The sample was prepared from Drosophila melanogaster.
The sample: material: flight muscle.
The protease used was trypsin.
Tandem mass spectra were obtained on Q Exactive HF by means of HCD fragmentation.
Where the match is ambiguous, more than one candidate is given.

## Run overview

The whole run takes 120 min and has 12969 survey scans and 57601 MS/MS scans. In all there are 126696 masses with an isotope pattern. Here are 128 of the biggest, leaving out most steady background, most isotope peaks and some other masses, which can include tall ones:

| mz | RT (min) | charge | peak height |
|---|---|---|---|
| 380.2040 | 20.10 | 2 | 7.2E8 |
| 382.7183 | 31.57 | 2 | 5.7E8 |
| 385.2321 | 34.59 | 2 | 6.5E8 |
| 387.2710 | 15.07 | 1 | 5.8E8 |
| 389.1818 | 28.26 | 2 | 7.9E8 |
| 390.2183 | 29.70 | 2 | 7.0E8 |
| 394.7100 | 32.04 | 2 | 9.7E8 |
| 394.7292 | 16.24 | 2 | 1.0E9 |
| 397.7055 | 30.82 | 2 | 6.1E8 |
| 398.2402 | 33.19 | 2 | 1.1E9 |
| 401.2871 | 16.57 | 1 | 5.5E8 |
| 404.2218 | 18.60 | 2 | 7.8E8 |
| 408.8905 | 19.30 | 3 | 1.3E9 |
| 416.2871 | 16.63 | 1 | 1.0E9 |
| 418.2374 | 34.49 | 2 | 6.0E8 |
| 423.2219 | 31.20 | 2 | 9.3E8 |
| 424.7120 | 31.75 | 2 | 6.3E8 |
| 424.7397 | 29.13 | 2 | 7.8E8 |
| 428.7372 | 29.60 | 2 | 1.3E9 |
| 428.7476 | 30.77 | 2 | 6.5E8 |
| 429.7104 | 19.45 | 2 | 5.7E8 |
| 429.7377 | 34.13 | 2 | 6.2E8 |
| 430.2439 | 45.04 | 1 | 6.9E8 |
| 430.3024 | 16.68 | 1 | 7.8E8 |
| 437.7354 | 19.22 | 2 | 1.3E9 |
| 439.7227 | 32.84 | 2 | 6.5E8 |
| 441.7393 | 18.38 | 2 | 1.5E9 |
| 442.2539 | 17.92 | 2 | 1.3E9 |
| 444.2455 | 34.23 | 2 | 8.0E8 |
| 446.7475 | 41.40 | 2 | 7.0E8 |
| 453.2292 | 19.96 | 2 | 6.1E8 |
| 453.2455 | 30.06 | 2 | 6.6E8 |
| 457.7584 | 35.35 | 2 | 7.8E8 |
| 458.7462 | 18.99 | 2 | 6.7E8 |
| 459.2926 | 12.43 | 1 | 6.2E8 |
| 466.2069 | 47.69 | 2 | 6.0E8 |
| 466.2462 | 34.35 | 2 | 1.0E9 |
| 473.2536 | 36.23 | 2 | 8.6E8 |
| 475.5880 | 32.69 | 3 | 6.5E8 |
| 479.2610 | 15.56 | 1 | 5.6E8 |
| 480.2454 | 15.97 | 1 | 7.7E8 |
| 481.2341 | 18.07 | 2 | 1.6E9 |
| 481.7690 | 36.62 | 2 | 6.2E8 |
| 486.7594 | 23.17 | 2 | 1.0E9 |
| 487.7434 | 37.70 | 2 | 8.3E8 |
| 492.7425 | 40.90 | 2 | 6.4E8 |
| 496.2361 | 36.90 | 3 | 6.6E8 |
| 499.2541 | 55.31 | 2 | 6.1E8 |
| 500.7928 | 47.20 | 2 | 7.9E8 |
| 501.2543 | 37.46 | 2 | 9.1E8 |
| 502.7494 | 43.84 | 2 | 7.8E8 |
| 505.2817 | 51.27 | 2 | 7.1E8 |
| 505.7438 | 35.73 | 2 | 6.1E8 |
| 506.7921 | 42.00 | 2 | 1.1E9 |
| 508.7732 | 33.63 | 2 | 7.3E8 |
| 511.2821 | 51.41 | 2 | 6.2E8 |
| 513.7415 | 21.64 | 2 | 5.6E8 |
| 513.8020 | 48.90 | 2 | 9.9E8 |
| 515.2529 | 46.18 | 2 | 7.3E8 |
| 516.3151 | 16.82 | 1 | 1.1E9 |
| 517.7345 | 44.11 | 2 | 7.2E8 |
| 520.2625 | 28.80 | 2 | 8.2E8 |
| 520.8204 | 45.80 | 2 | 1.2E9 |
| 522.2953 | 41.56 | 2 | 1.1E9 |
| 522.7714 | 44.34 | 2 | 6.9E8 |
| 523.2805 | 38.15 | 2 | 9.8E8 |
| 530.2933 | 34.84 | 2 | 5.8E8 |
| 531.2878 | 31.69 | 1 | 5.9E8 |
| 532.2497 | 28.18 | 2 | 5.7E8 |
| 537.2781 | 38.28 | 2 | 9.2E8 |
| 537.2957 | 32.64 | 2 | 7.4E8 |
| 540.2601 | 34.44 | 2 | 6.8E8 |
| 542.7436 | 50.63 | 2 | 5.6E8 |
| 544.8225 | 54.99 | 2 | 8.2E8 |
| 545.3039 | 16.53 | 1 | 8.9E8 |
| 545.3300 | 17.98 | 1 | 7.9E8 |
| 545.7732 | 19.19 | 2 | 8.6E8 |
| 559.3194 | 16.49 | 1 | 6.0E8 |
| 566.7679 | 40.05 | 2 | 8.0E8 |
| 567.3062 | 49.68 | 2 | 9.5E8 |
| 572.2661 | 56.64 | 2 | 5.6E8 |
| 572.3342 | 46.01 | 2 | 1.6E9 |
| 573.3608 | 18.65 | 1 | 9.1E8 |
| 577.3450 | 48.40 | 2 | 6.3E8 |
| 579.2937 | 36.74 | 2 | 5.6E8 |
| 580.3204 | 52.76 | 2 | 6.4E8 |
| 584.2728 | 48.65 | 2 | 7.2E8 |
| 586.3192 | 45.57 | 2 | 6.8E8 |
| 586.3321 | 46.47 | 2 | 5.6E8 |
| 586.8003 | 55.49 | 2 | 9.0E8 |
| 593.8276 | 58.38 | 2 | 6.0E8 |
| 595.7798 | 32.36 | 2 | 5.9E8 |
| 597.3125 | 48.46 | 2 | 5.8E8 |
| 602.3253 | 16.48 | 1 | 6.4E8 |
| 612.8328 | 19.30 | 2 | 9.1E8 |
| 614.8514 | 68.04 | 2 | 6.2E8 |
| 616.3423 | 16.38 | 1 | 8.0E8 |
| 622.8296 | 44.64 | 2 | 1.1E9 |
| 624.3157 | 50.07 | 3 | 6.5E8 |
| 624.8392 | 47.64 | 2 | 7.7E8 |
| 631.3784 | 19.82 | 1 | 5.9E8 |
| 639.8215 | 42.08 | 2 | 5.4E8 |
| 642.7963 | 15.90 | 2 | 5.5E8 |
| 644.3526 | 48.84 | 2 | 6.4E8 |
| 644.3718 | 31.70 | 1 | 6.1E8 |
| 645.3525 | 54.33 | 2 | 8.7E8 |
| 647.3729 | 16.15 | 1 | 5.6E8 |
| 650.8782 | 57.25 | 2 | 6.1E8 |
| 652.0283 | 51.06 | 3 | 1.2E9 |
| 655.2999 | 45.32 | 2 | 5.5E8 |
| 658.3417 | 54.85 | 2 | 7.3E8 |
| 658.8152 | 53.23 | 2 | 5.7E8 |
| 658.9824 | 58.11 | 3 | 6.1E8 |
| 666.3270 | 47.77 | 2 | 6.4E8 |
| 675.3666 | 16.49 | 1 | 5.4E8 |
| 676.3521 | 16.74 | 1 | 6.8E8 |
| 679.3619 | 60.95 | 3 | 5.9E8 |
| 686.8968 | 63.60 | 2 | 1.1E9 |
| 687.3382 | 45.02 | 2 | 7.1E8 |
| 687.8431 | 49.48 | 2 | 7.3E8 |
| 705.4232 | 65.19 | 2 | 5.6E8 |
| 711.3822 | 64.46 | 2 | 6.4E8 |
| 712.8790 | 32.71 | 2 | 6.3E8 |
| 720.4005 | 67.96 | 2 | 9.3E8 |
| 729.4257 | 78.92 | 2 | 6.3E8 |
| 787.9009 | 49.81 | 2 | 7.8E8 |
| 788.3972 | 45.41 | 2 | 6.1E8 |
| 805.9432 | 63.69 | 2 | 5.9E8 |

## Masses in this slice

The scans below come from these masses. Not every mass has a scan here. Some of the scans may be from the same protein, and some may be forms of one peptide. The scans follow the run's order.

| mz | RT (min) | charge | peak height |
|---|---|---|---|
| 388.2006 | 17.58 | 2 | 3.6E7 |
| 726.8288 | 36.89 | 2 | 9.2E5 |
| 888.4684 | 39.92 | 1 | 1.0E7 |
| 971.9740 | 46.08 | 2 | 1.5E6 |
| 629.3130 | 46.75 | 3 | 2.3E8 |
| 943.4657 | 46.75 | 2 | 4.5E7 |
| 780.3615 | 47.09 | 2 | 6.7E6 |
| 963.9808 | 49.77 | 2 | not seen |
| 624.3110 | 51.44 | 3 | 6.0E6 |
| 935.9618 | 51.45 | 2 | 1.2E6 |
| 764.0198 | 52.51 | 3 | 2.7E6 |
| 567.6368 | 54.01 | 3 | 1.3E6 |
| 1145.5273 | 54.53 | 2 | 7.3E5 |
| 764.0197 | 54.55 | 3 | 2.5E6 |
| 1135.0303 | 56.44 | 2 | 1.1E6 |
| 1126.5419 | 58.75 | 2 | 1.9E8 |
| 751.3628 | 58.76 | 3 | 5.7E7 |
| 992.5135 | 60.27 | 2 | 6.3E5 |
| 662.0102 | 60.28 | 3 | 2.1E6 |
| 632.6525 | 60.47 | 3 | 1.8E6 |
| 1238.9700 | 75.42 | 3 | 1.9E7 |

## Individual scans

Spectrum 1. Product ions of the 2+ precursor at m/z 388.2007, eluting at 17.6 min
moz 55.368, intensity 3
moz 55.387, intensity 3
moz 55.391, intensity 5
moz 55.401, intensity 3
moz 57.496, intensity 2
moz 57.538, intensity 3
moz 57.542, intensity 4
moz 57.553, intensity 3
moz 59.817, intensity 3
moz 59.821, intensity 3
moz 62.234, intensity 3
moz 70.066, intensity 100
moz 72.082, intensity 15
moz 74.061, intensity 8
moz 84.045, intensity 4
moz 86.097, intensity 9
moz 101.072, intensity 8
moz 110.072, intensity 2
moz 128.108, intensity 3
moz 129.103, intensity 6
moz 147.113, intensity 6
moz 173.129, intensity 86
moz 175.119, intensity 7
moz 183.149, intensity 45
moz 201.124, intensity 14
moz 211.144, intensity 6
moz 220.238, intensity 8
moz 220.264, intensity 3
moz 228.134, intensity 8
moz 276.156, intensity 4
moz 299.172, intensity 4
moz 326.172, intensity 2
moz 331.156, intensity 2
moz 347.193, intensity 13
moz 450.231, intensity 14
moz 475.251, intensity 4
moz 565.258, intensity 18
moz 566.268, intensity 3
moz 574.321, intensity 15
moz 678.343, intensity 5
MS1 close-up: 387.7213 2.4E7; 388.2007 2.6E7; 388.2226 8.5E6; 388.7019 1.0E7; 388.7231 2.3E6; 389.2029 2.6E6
Likeliest peptide: PLDSTSR
Confidence: low, 55%
Alternative assignments: something else - low, 45%
Peak assignments: y1 (175.119), y4 (450.231), y5 (565.258), y6 (678.343), b2 (211.144), b3 (326.172), a2 (183.149), imm P (70.066), imm T (74.061), imm L/I (86.097)

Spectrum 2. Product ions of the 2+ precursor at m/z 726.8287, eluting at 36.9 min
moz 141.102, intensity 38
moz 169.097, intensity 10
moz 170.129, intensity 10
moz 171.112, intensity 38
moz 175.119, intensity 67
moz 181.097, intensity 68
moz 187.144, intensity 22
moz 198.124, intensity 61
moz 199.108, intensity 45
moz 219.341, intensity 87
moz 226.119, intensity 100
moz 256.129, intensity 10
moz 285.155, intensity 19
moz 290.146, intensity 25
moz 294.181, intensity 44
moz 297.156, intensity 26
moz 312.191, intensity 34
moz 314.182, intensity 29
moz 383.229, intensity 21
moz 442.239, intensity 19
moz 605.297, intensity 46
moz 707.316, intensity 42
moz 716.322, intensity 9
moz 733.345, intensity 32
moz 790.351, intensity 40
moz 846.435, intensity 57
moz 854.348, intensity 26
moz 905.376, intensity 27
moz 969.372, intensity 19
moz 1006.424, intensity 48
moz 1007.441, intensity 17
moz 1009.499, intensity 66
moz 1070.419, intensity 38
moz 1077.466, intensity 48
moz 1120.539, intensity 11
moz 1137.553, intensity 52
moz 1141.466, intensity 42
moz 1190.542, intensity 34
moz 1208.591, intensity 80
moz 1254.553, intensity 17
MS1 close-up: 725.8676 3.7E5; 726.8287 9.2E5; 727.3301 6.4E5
Likeliest peptide: PTLATDM(ox)GSMQER
Confidence: very high, 98%
Peak assignments: y1 (175.119), y6 (707.316), y7 (854.348), y8 (969.372), y9 (1070.419), y10 (1141.466), y11 (1254.553), b2 (199.108), b3 (312.191), b4 (383.229), y7-64 (790.351), y8-64 (905.376), y9-64 (1006.424), y10-64 (1077.466), y11-64 (1190.542), b2-18 (181.097), b3-18 (294.181), a2 (171.112)

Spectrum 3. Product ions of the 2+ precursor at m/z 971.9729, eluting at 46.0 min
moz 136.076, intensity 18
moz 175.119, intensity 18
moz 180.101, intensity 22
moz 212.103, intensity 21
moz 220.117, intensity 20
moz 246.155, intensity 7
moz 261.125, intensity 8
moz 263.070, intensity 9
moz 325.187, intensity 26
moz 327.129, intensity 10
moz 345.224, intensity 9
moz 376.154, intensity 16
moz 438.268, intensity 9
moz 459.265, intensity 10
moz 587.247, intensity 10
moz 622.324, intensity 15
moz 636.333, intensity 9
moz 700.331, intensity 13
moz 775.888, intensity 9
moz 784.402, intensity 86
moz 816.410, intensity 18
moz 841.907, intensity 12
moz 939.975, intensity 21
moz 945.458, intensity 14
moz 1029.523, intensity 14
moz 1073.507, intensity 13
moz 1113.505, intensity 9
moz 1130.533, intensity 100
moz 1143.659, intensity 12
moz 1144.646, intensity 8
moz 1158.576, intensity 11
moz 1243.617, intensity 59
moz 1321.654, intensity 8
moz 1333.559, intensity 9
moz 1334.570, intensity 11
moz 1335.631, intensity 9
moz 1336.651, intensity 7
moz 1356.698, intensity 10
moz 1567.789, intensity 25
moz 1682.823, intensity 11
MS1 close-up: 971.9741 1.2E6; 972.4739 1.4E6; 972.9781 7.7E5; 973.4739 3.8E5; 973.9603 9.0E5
Likeliest peptide: IM(ox)DPNIIGQEH(cam)YNVAR
Confidence: moderate, 75%
Alternative assignments: something else - very low, 25%
Peak assignments: y1 (175.119), y2 (246.155), y3 (345.224), y4 (459.265), y5 (622.324), y6 (816.410), y7 (945.458), y8 (1073.507), y9 (1130.533), y10 (1243.617), y11 (1356.698), y13 (1567.789), y13^2+ (784.402), y14 (1682.823), y14^2+ (841.907), b2 (261.125), b3 (376.154), b5 (587.247), b6 (700.331), y9-17 (1113.505), y13-17^2+ (775.888), b6-64 (636.333), prec-64^2+ (939.975), internal PN (212.103), internal M(ox)D (263.070), internal PNI (325.187), internal DPN (327.129), internal PNII (438.268), imm Y (136.076)

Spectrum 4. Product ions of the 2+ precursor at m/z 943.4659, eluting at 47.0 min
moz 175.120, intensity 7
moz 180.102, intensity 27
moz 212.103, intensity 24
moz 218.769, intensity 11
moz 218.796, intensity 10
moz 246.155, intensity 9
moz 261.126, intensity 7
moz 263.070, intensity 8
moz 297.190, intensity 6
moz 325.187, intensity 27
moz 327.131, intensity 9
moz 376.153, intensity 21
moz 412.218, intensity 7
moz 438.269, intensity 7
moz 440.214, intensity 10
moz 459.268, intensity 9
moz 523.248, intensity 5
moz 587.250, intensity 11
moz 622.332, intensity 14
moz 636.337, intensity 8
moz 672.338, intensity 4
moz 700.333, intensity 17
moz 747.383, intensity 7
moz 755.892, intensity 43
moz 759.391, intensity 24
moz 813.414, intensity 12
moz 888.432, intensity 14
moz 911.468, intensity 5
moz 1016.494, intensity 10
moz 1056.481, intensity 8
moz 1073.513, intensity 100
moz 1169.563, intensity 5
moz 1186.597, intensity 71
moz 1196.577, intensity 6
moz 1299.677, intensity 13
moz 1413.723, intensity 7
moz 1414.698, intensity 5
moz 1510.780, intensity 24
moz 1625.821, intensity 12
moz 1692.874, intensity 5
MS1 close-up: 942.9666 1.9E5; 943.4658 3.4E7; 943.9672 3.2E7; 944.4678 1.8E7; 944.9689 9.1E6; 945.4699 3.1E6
Likeliest peptide: IM(ox)DPNIIGQEHYNVAR
Confidence: very high, 99%
Peak assignments: y1 (175.120), y2 (246.155), y4 (459.268), y5 (622.332), y6 (759.391), y7 (888.432), y8 (1016.494), y9 (1073.513), y10 (1186.597), y11 (1299.677), y12 (1413.723), y13 (1510.780), y13^2+ (755.892), b2 (261.126), b3 (376.153), b5 (587.250), b6 (700.333), b7 (813.414), y9-17 (1056.481), y10-17 (1169.563), y13-17^2+ (747.383), b5-64 (523.248), b6-64 (636.337), a6 (672.338), prec-64^2+ (911.468), internal PN (212.103), internal M(ox)D (263.070), internal PNI (325.187), internal DPN (327.131), internal PNII (438.269), internal DPNI (440.214)

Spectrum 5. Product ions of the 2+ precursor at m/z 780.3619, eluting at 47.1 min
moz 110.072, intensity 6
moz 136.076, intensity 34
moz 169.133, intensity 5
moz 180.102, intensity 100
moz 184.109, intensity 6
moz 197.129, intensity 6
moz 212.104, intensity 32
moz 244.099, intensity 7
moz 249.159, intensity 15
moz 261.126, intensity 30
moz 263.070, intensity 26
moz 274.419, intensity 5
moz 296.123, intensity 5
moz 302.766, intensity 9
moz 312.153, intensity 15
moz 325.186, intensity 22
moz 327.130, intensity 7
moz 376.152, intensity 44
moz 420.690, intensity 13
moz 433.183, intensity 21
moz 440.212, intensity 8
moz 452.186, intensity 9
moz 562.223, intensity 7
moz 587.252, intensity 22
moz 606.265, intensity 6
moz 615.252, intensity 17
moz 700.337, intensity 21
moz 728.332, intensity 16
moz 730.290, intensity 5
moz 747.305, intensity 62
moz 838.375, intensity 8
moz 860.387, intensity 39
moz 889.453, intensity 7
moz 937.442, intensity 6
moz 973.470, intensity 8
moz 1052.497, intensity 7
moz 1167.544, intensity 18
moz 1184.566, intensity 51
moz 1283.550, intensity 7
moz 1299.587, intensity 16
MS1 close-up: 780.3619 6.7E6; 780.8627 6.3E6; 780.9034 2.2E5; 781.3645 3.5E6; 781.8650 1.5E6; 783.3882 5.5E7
Relative to scan 4, the neutral mass is about 326.21 Da lighter. The peaks in common include scan 4's b2, b3, b5 and b6. Shifted by that mass: scan 4's y5 to 296.123 (y2 here), y6 to 433.183 (y3 here), y7 to 562.223 (y4 here), y9 to 747.305 (y6 here), y10 to 860.387 (y7 here).
Likeliest peptide: IM(ox)DPNIIGQEHYN
Confidence: very high, 99%
Peak assignments: y2 (296.123), y3 (433.183), y4 (562.223), y6 (747.305), y7 (860.387), y8 (973.470), y10 (1184.566), y11 (1299.587), b2 (261.126), b3 (376.152), b5 (587.252), b6 (700.337), y10-17 (1167.544), b2-64 (197.129), b3-64 (312.153), internal PN-28 (184.109), internal PN (212.104), internal M(ox)D (263.070), internal PNI (325.186), internal DPN (327.130), internal DPNI (440.212), internal GQEH (452.186), imm H (110.072), imm Y (136.076)

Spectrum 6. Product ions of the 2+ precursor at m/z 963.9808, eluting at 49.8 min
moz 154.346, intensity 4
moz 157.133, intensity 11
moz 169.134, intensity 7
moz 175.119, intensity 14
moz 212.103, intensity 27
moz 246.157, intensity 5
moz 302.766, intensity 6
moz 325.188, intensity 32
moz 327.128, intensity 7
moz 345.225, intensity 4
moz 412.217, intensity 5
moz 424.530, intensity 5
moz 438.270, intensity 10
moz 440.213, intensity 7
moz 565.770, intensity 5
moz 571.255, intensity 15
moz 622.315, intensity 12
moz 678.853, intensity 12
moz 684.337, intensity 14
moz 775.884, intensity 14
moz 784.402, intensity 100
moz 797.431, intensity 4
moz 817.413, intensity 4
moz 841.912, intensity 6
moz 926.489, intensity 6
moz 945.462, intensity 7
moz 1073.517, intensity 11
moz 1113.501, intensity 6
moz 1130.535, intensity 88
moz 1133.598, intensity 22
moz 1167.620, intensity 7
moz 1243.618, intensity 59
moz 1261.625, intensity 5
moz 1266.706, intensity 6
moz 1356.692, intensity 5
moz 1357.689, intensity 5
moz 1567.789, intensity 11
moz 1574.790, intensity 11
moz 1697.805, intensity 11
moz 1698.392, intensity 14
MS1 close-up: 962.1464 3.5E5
Likeliest peptide: IMDPNIIGQEH(cam)YNVAR
Confidence: low, 55%
Alternative assignments: IMDPNIIGQE(cam)HYNVAR - very low, 20%; something else - very low, 25%
Peak assignments, assuming the first: y1 (175.119), y2 (246.157), y3 (345.225), y7 (945.462), y8 (1073.517), y9 (1130.535), y9^2+ (565.770), y10 (1243.618), y10^2+ (622.315), y11 (1356.692), y11^2+ (678.853), y13 (1567.789), y13^2+ (784.402), y14^2+ (841.912), b5 (571.255), b6 (684.337), b7 (797.431), y9-17 (1113.501), y13-17^2+ (775.884), internal PN (212.103), internal PNI (325.188), internal DPN (327.128), internal PNII (438.270), internal DPNI (440.213), y11 isotope (1357.689)

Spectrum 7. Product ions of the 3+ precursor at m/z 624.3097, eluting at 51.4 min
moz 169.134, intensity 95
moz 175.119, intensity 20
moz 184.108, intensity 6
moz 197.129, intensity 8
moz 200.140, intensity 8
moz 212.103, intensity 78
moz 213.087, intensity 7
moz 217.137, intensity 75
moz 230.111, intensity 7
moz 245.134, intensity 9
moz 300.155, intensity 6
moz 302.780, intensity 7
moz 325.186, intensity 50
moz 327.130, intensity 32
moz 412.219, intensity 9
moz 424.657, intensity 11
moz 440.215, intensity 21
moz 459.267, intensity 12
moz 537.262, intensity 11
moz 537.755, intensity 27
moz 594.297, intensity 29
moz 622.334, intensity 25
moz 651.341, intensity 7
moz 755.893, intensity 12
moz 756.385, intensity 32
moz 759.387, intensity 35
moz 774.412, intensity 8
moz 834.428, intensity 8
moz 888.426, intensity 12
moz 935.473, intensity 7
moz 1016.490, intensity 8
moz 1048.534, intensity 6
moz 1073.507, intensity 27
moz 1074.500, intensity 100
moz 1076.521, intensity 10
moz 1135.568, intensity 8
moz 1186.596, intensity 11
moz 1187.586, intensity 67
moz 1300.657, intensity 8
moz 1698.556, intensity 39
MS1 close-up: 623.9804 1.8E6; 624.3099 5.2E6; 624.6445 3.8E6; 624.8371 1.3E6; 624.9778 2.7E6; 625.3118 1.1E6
Compared with scan 4, this peptide measures about 15.01 Da lighter. Recurring here: scan 4's y1, y4, y5, y6 and y7.
Likeliest peptide: IMDPNIIGQ(deam)EHYNVAR
Confidence: high, 85%
Alternative assignments: something else - very low, 15%
Peak assignments: y1 (175.119), y4 (459.267), y5 (622.334), y6 (759.387), y7 (888.426), y9 (1074.500), y9^2+ (537.755), y10 (1187.586), y10^2+ (594.297), y11 (1300.657), y13^2+ (756.385), b2 (245.134), a2 (217.137), internal PN-28 (184.108), internal PN (212.103), internal DP (213.087), internal IGQ(deam) (300.155), internal PNI (325.186), internal DPN (327.130), internal DPNI (440.215)

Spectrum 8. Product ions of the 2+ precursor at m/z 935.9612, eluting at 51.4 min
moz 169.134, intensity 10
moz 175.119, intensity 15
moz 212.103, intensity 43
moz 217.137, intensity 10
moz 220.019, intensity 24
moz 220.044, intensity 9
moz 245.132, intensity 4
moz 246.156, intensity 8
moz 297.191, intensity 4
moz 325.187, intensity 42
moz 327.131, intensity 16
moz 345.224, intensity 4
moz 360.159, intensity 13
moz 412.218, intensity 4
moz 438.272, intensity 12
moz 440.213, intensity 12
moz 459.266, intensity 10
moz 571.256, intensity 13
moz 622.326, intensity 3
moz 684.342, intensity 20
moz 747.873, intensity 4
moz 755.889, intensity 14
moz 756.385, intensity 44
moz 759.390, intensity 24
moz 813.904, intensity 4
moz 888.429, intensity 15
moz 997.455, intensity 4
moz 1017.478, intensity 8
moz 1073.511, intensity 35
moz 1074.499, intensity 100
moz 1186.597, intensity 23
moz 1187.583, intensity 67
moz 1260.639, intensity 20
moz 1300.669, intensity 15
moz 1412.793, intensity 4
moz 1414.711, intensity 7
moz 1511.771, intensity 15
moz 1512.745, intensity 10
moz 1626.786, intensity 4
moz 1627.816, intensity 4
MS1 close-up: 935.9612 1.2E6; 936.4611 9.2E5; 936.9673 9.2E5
The same neutral mass as scan 7, at another charge and at about the same time. The peaks in common include scan 7's y4, y5, y6, y7, y9, y10, y11 and y13^2+.
Likeliest peptide: IMDPNIIGQ(deam)EHYNVAR
Confidence: very high, 99%
Peak assignments: y1 (175.119), y2 (246.156), y3 (345.224), y4 (459.266), y5 (622.326), y6 (759.390), y7 (888.429), y8 (1017.478), y9 (1074.499), y10 (1187.583), y11 (1300.669), y12 (1414.711), y13 (1511.771), y13^2+ (756.385), y14 (1626.786), y14^2+ (813.904), b2 (245.132), b3 (360.159), b5 (571.256), b6 (684.342), y13-17^2+ (747.873), a2 (217.137), internal PN (212.103), internal PNI (325.187), internal DPN (327.131), internal PNII (438.272), internal DPNI (440.213)

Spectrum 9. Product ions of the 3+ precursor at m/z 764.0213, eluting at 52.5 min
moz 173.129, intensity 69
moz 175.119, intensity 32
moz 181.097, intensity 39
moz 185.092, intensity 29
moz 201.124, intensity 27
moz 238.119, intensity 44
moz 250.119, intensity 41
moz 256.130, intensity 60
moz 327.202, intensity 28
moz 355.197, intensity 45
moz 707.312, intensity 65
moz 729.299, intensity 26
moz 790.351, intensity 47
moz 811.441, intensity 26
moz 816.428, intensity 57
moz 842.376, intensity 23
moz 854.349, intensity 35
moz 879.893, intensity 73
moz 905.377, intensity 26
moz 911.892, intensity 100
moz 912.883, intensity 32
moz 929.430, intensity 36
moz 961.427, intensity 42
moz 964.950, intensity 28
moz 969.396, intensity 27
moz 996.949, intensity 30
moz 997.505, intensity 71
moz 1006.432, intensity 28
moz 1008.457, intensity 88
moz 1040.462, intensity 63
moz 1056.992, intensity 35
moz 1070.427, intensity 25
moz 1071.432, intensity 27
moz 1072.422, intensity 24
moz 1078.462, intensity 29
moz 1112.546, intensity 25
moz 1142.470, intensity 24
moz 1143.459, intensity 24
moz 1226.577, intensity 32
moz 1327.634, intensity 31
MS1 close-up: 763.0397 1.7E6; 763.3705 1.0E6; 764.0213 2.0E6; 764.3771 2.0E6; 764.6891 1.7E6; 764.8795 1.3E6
Likeliest peptide: IPSAVGYQPTLATDM(ox)GSMQER with a sodium ion in place of a proton (+21.982 Da); the site is not settled
Confidence: low, 40%
Alternative assignments: something else - low, 60%
Peak assignments: y1 (175.119), y6 (707.312), y7 (854.349), y16^2+ (911.892), y17^2+ (961.427), y18^2+ (996.949), y19^2+ (1040.462), b8 (816.428), y7-64 (790.351), y13-17^2+ (729.299), y16-64^2+ (879.893), y17-64^2+ (929.430), y18-64^2+ (964.950), y19-64^2+ (1008.457), b10-17 (997.505), internal PSA-18 (238.119), internal PSA (256.130), internal PSAV (355.197)

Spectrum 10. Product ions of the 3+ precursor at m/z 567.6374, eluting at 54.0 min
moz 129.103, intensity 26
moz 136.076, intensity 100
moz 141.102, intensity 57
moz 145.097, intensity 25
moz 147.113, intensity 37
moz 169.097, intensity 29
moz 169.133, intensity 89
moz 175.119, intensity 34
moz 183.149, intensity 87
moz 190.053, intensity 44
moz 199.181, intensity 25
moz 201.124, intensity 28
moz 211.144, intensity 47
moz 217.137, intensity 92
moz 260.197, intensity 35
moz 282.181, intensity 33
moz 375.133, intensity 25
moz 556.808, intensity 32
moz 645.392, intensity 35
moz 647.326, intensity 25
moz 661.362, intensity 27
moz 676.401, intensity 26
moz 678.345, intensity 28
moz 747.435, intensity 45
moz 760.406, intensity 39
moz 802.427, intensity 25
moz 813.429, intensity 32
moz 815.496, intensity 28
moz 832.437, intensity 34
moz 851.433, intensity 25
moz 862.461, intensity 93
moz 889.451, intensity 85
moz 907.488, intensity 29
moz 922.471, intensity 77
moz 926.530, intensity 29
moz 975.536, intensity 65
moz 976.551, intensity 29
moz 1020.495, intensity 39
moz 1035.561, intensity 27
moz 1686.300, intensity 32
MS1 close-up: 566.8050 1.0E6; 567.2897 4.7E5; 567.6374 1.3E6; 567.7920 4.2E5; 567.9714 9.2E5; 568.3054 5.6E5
Likeliest peptide: PATTFAHLDATTVLSR
Confidence: very high, 99%
Peak assignments: y1 (175.119), y6 (676.401), y7 (747.435), y8 (862.461), y10^2+ (556.808), y15^2+ (802.427), b2 (169.097), a2 (141.102)

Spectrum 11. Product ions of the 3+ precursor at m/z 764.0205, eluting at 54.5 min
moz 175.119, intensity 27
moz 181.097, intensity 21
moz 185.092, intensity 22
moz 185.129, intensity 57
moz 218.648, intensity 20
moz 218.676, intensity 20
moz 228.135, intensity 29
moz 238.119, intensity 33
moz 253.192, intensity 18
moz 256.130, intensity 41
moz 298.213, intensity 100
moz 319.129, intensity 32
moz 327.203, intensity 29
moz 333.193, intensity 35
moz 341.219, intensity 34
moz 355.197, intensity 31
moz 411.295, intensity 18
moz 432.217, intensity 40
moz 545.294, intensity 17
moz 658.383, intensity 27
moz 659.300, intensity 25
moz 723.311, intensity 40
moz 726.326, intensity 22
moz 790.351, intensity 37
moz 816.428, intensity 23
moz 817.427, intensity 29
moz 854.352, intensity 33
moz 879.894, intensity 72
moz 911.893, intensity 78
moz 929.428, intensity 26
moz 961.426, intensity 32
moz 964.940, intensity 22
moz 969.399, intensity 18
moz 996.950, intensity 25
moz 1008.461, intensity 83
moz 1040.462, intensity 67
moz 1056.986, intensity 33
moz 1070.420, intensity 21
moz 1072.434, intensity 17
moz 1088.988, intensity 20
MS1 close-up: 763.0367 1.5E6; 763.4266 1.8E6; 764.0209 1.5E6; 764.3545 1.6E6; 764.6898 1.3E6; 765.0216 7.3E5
Likeliest peptide: IPSAVGYQPTLATDMGSM(ox)QER, carrying a sodium ion in place of a proton (+21.982 Da) at an undetermined site
Confidence: high, 90%
Peak assignments: y1 (175.119), y6 (723.311), y7 (854.352), y16^2+ (911.893), y17^2+ (961.426), y18^2+ (996.950), y19^2+ (1040.462), y20^2+ (1088.988), y20^3+ (726.326), b8 (816.428), y7-64 (790.351), y16-64^2+ (879.894), y17-64^2+ (929.428), y18-64^2+ (964.940), y19-64^2+ (1008.461), y20-64^2+ (1056.986), internal AVG (228.135), internal PSA-18 (238.119), internal PSA (256.130), internal PSAV (355.197)

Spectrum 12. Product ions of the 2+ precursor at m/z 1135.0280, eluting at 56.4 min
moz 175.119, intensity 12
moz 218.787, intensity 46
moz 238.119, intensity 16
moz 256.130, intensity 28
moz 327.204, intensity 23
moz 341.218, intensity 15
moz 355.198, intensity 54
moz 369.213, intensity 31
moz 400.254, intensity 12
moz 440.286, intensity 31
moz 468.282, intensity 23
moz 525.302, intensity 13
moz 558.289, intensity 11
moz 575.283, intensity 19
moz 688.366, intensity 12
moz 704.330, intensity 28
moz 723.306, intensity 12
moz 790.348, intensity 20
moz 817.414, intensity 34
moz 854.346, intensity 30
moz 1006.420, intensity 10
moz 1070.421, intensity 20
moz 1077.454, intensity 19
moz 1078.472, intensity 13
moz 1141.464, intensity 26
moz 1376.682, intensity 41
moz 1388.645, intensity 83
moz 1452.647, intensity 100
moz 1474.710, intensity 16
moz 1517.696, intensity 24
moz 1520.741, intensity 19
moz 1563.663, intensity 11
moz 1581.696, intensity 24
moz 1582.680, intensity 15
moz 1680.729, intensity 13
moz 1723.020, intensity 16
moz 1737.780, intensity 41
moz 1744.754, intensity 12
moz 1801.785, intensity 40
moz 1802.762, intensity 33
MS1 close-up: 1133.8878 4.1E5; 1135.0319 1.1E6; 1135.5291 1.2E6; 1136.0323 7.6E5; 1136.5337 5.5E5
Against scan 11, the neutral mass is about 21.00 Da lighter. Recurring here: scan 11's y1, y6 and y7. Shifted by that mass, divided by the ion's charge: scan 11's y20^2+ to 1078.472.
Likeliest peptide: IPSAVGYQ(deam)PTLATDMGSM(ox)QER
Confidence: high, 95%
Peak assignments: y1 (175.119), y6 (723.306), y7 (854.346), y9 (1070.421), y10 (1141.464), y13 (1452.647), y14 (1581.696), y15 (1744.754), y16 (1801.785), y20^2+ (1078.472), b4 (369.213), b5 (468.282), b6 (525.302), b7 (688.366), b8 (817.414), y7-64 (790.348), y9-64 (1006.420), y13-64 (1388.645), y14-64 (1517.696), y14-18 (1563.663), y16-64 (1737.780), a4 (341.218), a5 (440.286), internal PSA-18 (238.119), internal PSA (256.130), internal PSAV (355.198), internal PSAVGY (575.283)

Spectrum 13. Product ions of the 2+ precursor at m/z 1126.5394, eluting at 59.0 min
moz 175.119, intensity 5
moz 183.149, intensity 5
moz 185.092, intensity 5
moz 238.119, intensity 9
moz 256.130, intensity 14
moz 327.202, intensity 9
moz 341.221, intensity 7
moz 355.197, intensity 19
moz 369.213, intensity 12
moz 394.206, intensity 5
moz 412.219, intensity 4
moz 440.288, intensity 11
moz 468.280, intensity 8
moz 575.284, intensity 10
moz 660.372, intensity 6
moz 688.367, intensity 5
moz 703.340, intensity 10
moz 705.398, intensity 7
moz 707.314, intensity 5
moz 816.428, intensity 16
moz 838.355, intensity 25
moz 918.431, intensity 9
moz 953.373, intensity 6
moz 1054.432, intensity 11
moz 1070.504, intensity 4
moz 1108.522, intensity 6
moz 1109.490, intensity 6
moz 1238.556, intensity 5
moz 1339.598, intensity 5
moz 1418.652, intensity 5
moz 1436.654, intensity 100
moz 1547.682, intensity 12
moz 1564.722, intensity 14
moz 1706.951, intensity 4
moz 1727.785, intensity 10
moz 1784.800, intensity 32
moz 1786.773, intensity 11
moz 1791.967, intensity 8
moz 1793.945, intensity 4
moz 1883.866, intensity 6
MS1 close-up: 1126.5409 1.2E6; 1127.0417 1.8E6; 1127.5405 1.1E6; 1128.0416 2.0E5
Compared with scan 12, the neutral mass is about 16.98 Da lighter. Shared peaks include that scan's b4, b5, b7 and y1. Shifted by that mass: scan 12's y14 to 1564.722, y15 to 1727.785, y16 to 1784.800.
Likeliest peptide: IPSAVGYQPTLATDMGSMQER
Confidence: very high, 99%
Peak assignments: y1 (175.119), y6 (707.314), y7 (838.355), y8 (953.373), y9 (1054.432), y11 (1238.556), y12 (1339.598), y13 (1436.654), y14 (1564.722), y15 (1727.785), y16 (1784.800), y17 (1883.866), b4 (369.213), b5 (468.280), b7 (688.367), b8 (816.428), y13-18 (1418.652), y14-17 (1547.682), a2 (183.149), a4 (341.221), a5 (440.288), a7 (660.372), internal PS (185.092), internal PSA-18 (238.119), internal PSA (256.130), internal PSAV (355.197), internal PSAVG (412.219), internal PSAVGY (575.284)

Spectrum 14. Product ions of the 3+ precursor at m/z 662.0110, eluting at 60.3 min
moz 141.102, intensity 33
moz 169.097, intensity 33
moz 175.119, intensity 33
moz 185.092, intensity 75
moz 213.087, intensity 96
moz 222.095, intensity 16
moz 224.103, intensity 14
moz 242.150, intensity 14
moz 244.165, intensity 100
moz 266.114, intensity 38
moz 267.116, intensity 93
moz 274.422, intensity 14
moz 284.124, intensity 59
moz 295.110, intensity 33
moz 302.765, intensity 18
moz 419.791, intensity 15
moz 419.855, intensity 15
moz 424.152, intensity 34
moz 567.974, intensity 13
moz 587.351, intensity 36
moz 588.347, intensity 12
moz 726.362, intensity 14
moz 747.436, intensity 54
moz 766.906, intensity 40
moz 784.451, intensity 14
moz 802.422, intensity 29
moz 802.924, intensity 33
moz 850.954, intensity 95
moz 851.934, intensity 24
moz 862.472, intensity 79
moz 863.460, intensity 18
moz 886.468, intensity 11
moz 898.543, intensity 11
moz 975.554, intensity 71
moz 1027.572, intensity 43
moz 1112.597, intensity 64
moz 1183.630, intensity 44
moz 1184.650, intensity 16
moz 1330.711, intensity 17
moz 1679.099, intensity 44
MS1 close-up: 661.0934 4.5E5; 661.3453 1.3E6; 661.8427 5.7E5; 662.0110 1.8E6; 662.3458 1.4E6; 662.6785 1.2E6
Relative to scan 10, the neutral mass is about 283.12 Da heavier. Shared peaks include that scan's y1, y7, y8 and y15^2+.
Likeliest peptide: DPAPATTFAHLDATTVLSR
Confidence: very high, 99%
Peak assignments: y1 (175.119), y7 (747.436), y8 (862.472), y9 (975.554), y10 (1112.597), y11 (1183.630), y12 (1330.711), y14^2+ (766.906), y15^2+ (802.422), y16^2+ (850.954), y17^2+ (886.468), b2 (213.087), b3 (284.124), b3-18 (266.114), a2 (185.092), internal PA-28 (141.102), internal PA (169.097), y15^2+ isotope (802.924)

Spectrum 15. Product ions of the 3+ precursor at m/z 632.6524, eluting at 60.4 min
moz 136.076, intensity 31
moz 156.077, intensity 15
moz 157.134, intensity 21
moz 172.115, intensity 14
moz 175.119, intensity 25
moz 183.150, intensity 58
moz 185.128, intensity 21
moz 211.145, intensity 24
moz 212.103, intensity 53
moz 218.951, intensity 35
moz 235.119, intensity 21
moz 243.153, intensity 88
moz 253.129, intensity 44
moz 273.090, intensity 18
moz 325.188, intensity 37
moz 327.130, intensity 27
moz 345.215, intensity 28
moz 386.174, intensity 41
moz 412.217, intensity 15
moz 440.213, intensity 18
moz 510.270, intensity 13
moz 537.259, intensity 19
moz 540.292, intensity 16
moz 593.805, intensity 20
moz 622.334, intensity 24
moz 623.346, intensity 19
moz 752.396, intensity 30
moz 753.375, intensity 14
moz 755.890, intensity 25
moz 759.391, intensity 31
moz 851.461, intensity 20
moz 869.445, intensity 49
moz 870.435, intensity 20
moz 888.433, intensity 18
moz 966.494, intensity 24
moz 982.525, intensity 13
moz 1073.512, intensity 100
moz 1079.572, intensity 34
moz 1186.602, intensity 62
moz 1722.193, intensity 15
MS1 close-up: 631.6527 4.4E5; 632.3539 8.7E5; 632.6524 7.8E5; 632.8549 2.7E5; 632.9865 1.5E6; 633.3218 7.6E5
Likeliest peptide: (+26)-IMDPNIIGQEHYNVAR
Confidence: low, 40%
Alternative assignments: something else - low, 60%
Peak assignments: y1 (175.119), y5 (622.334), y6 (759.391), y7 (888.433), y9 (1073.512), y9^2+ (537.259), y10 (1186.602), y10^2+ (593.805), y13^2+ (755.890), b3 (386.174), y7-18 (870.435), a2 (243.153), internal PN (212.103), internal PNI (325.188), internal DPN (327.130), internal DPNI (440.213), imm Y (136.076)

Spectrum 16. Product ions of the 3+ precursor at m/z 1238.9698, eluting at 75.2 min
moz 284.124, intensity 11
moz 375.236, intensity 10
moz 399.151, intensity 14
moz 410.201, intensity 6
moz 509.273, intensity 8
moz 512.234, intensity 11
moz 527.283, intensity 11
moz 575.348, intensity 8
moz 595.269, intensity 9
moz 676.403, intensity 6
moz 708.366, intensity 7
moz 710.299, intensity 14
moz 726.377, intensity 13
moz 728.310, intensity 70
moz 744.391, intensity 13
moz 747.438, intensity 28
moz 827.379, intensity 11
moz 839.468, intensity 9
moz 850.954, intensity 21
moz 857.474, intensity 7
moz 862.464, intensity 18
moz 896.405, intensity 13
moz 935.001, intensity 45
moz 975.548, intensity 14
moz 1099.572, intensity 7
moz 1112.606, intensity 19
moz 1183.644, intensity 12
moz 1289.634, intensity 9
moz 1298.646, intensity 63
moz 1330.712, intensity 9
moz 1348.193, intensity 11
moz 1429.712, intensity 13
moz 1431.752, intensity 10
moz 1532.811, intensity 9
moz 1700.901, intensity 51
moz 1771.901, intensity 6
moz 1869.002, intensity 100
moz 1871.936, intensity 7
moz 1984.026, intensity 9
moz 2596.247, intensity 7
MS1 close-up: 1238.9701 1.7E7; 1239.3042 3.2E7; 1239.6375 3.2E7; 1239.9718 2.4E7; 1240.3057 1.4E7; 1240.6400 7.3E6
Against scan 14, this peptide measures about 1730.88 Da heavier. Recurring here: that scan's y7, y8, y9, y10, y11, y12 and y16^2+.
Likeliest peptide: GSITSVQAIYVPADDLTDPAPATTFAHLDATTVLSR
Confidence: very high, 99%
Peak assignments: y3 (375.236), y5 (575.348), y6 (676.403), y7 (747.438), y8 (862.464), y9 (975.548), y10 (1112.606), y11 (1183.644), y12 (1330.712), y13 (1431.752), y14 (1532.811), y16 (1700.901), y16^2+ (850.954), y18 (1869.002), y18^2+ (935.001), y19 (1984.026), y21^2+ (1099.572), y25^2+ (1298.646), y26^2+ (1348.193), y27^2+ (1429.712), b8 (744.391), b9 (857.474), y25-18^2+ (1289.634), b6-18 (527.283), b8-18 (726.377), b9-18 (839.468), internal PAD (284.124), internal PADD (399.151), internal PADDL (512.234)

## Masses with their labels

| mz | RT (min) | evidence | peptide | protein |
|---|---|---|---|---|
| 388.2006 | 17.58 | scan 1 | PLDSTSR (uncertain) | ATPsynbeta, if the peptide is right |
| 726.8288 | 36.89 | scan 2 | PTLATDM(ox)GSMQER | ATPsynbeta |
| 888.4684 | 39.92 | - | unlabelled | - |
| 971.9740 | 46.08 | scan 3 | IM(ox)DPNIIGQEH(cam)YNVAR (uncertain) | ATPsynbeta, if the peptide is right |
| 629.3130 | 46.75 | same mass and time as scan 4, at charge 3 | IM(ox)DPNIIGQEHYNVAR | ATPsynbeta |
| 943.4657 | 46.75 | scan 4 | IM(ox)DPNIIGQEHYNVAR | ATPsynbeta |
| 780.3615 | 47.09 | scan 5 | IM(ox)DPNIIGQEHYN | ATPsynbeta |
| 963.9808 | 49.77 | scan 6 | IMDPNIIGQEH(cam)YNVAR (uncertain) | ATPsynbeta, if the peptide is right |
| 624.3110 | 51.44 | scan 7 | IMDPNIIGQ(deam)EHYNVAR | ATPsynbeta |
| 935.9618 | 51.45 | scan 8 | IMDPNIIGQ(deam)EHYNVAR | ATPsynbeta |
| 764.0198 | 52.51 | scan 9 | IPSAVGYQPTLATDM(ox)GSMQER with a sodium ion in place of a proton (+21.982 Da); the site is not settled (only a guess) | ATPsynbeta, if the peptide is right |
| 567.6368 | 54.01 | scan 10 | PATTFAHLDATTVLSR | ATPsynbeta |
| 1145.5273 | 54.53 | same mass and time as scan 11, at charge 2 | IPSAVGYQPTLATDMGSM(ox)QER with a sodium ion in place of a proton (+21.982 Da); the site is not settled | ATPsynbeta |
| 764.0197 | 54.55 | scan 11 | IPSAVGYQPTLATDMGSM(ox)QER and a sodium ion in place of a proton (+21.982 Da), position not fixed by the fragments | ATPsynbeta |
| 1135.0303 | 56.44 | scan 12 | IPSAVGYQ(deam)PTLATDMGSM(ox)QER | ATPsynbeta |
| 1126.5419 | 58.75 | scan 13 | IPSAVGYQPTLATDMGSMQER | ATPsynbeta |
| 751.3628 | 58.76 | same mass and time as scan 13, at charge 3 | IPSAVGYQPTLATDMGSMQER | ATPsynbeta |
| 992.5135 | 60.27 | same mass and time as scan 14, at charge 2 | DPAPATTFAHLDATTVLSR | ATPsynbeta |
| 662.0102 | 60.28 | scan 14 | DPAPATTFAHLDATTVLSR | ATPsynbeta |
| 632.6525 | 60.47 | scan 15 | (+26)-IMDPNIIGQEHYNVAR (only a guess) | ATPsynbeta, if the peptide is right |
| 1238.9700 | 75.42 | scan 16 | GSITSVQAIYVPADDLTDPAPATTFAHLDATTVLSR | ATPsynbeta |

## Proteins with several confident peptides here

- Scans 2, 4, 5, 7, 8, 10, 11, 12, 13, 14 and 16: 7 peptides of ATP synthase subunit beta, mitochondrial (ATPsynbeta, Q05825). These scans cover residues 302-322, 329-364 and 384-399 of its 505 residues. Scans 1, 3, 6, 9 and 15 may belong here too.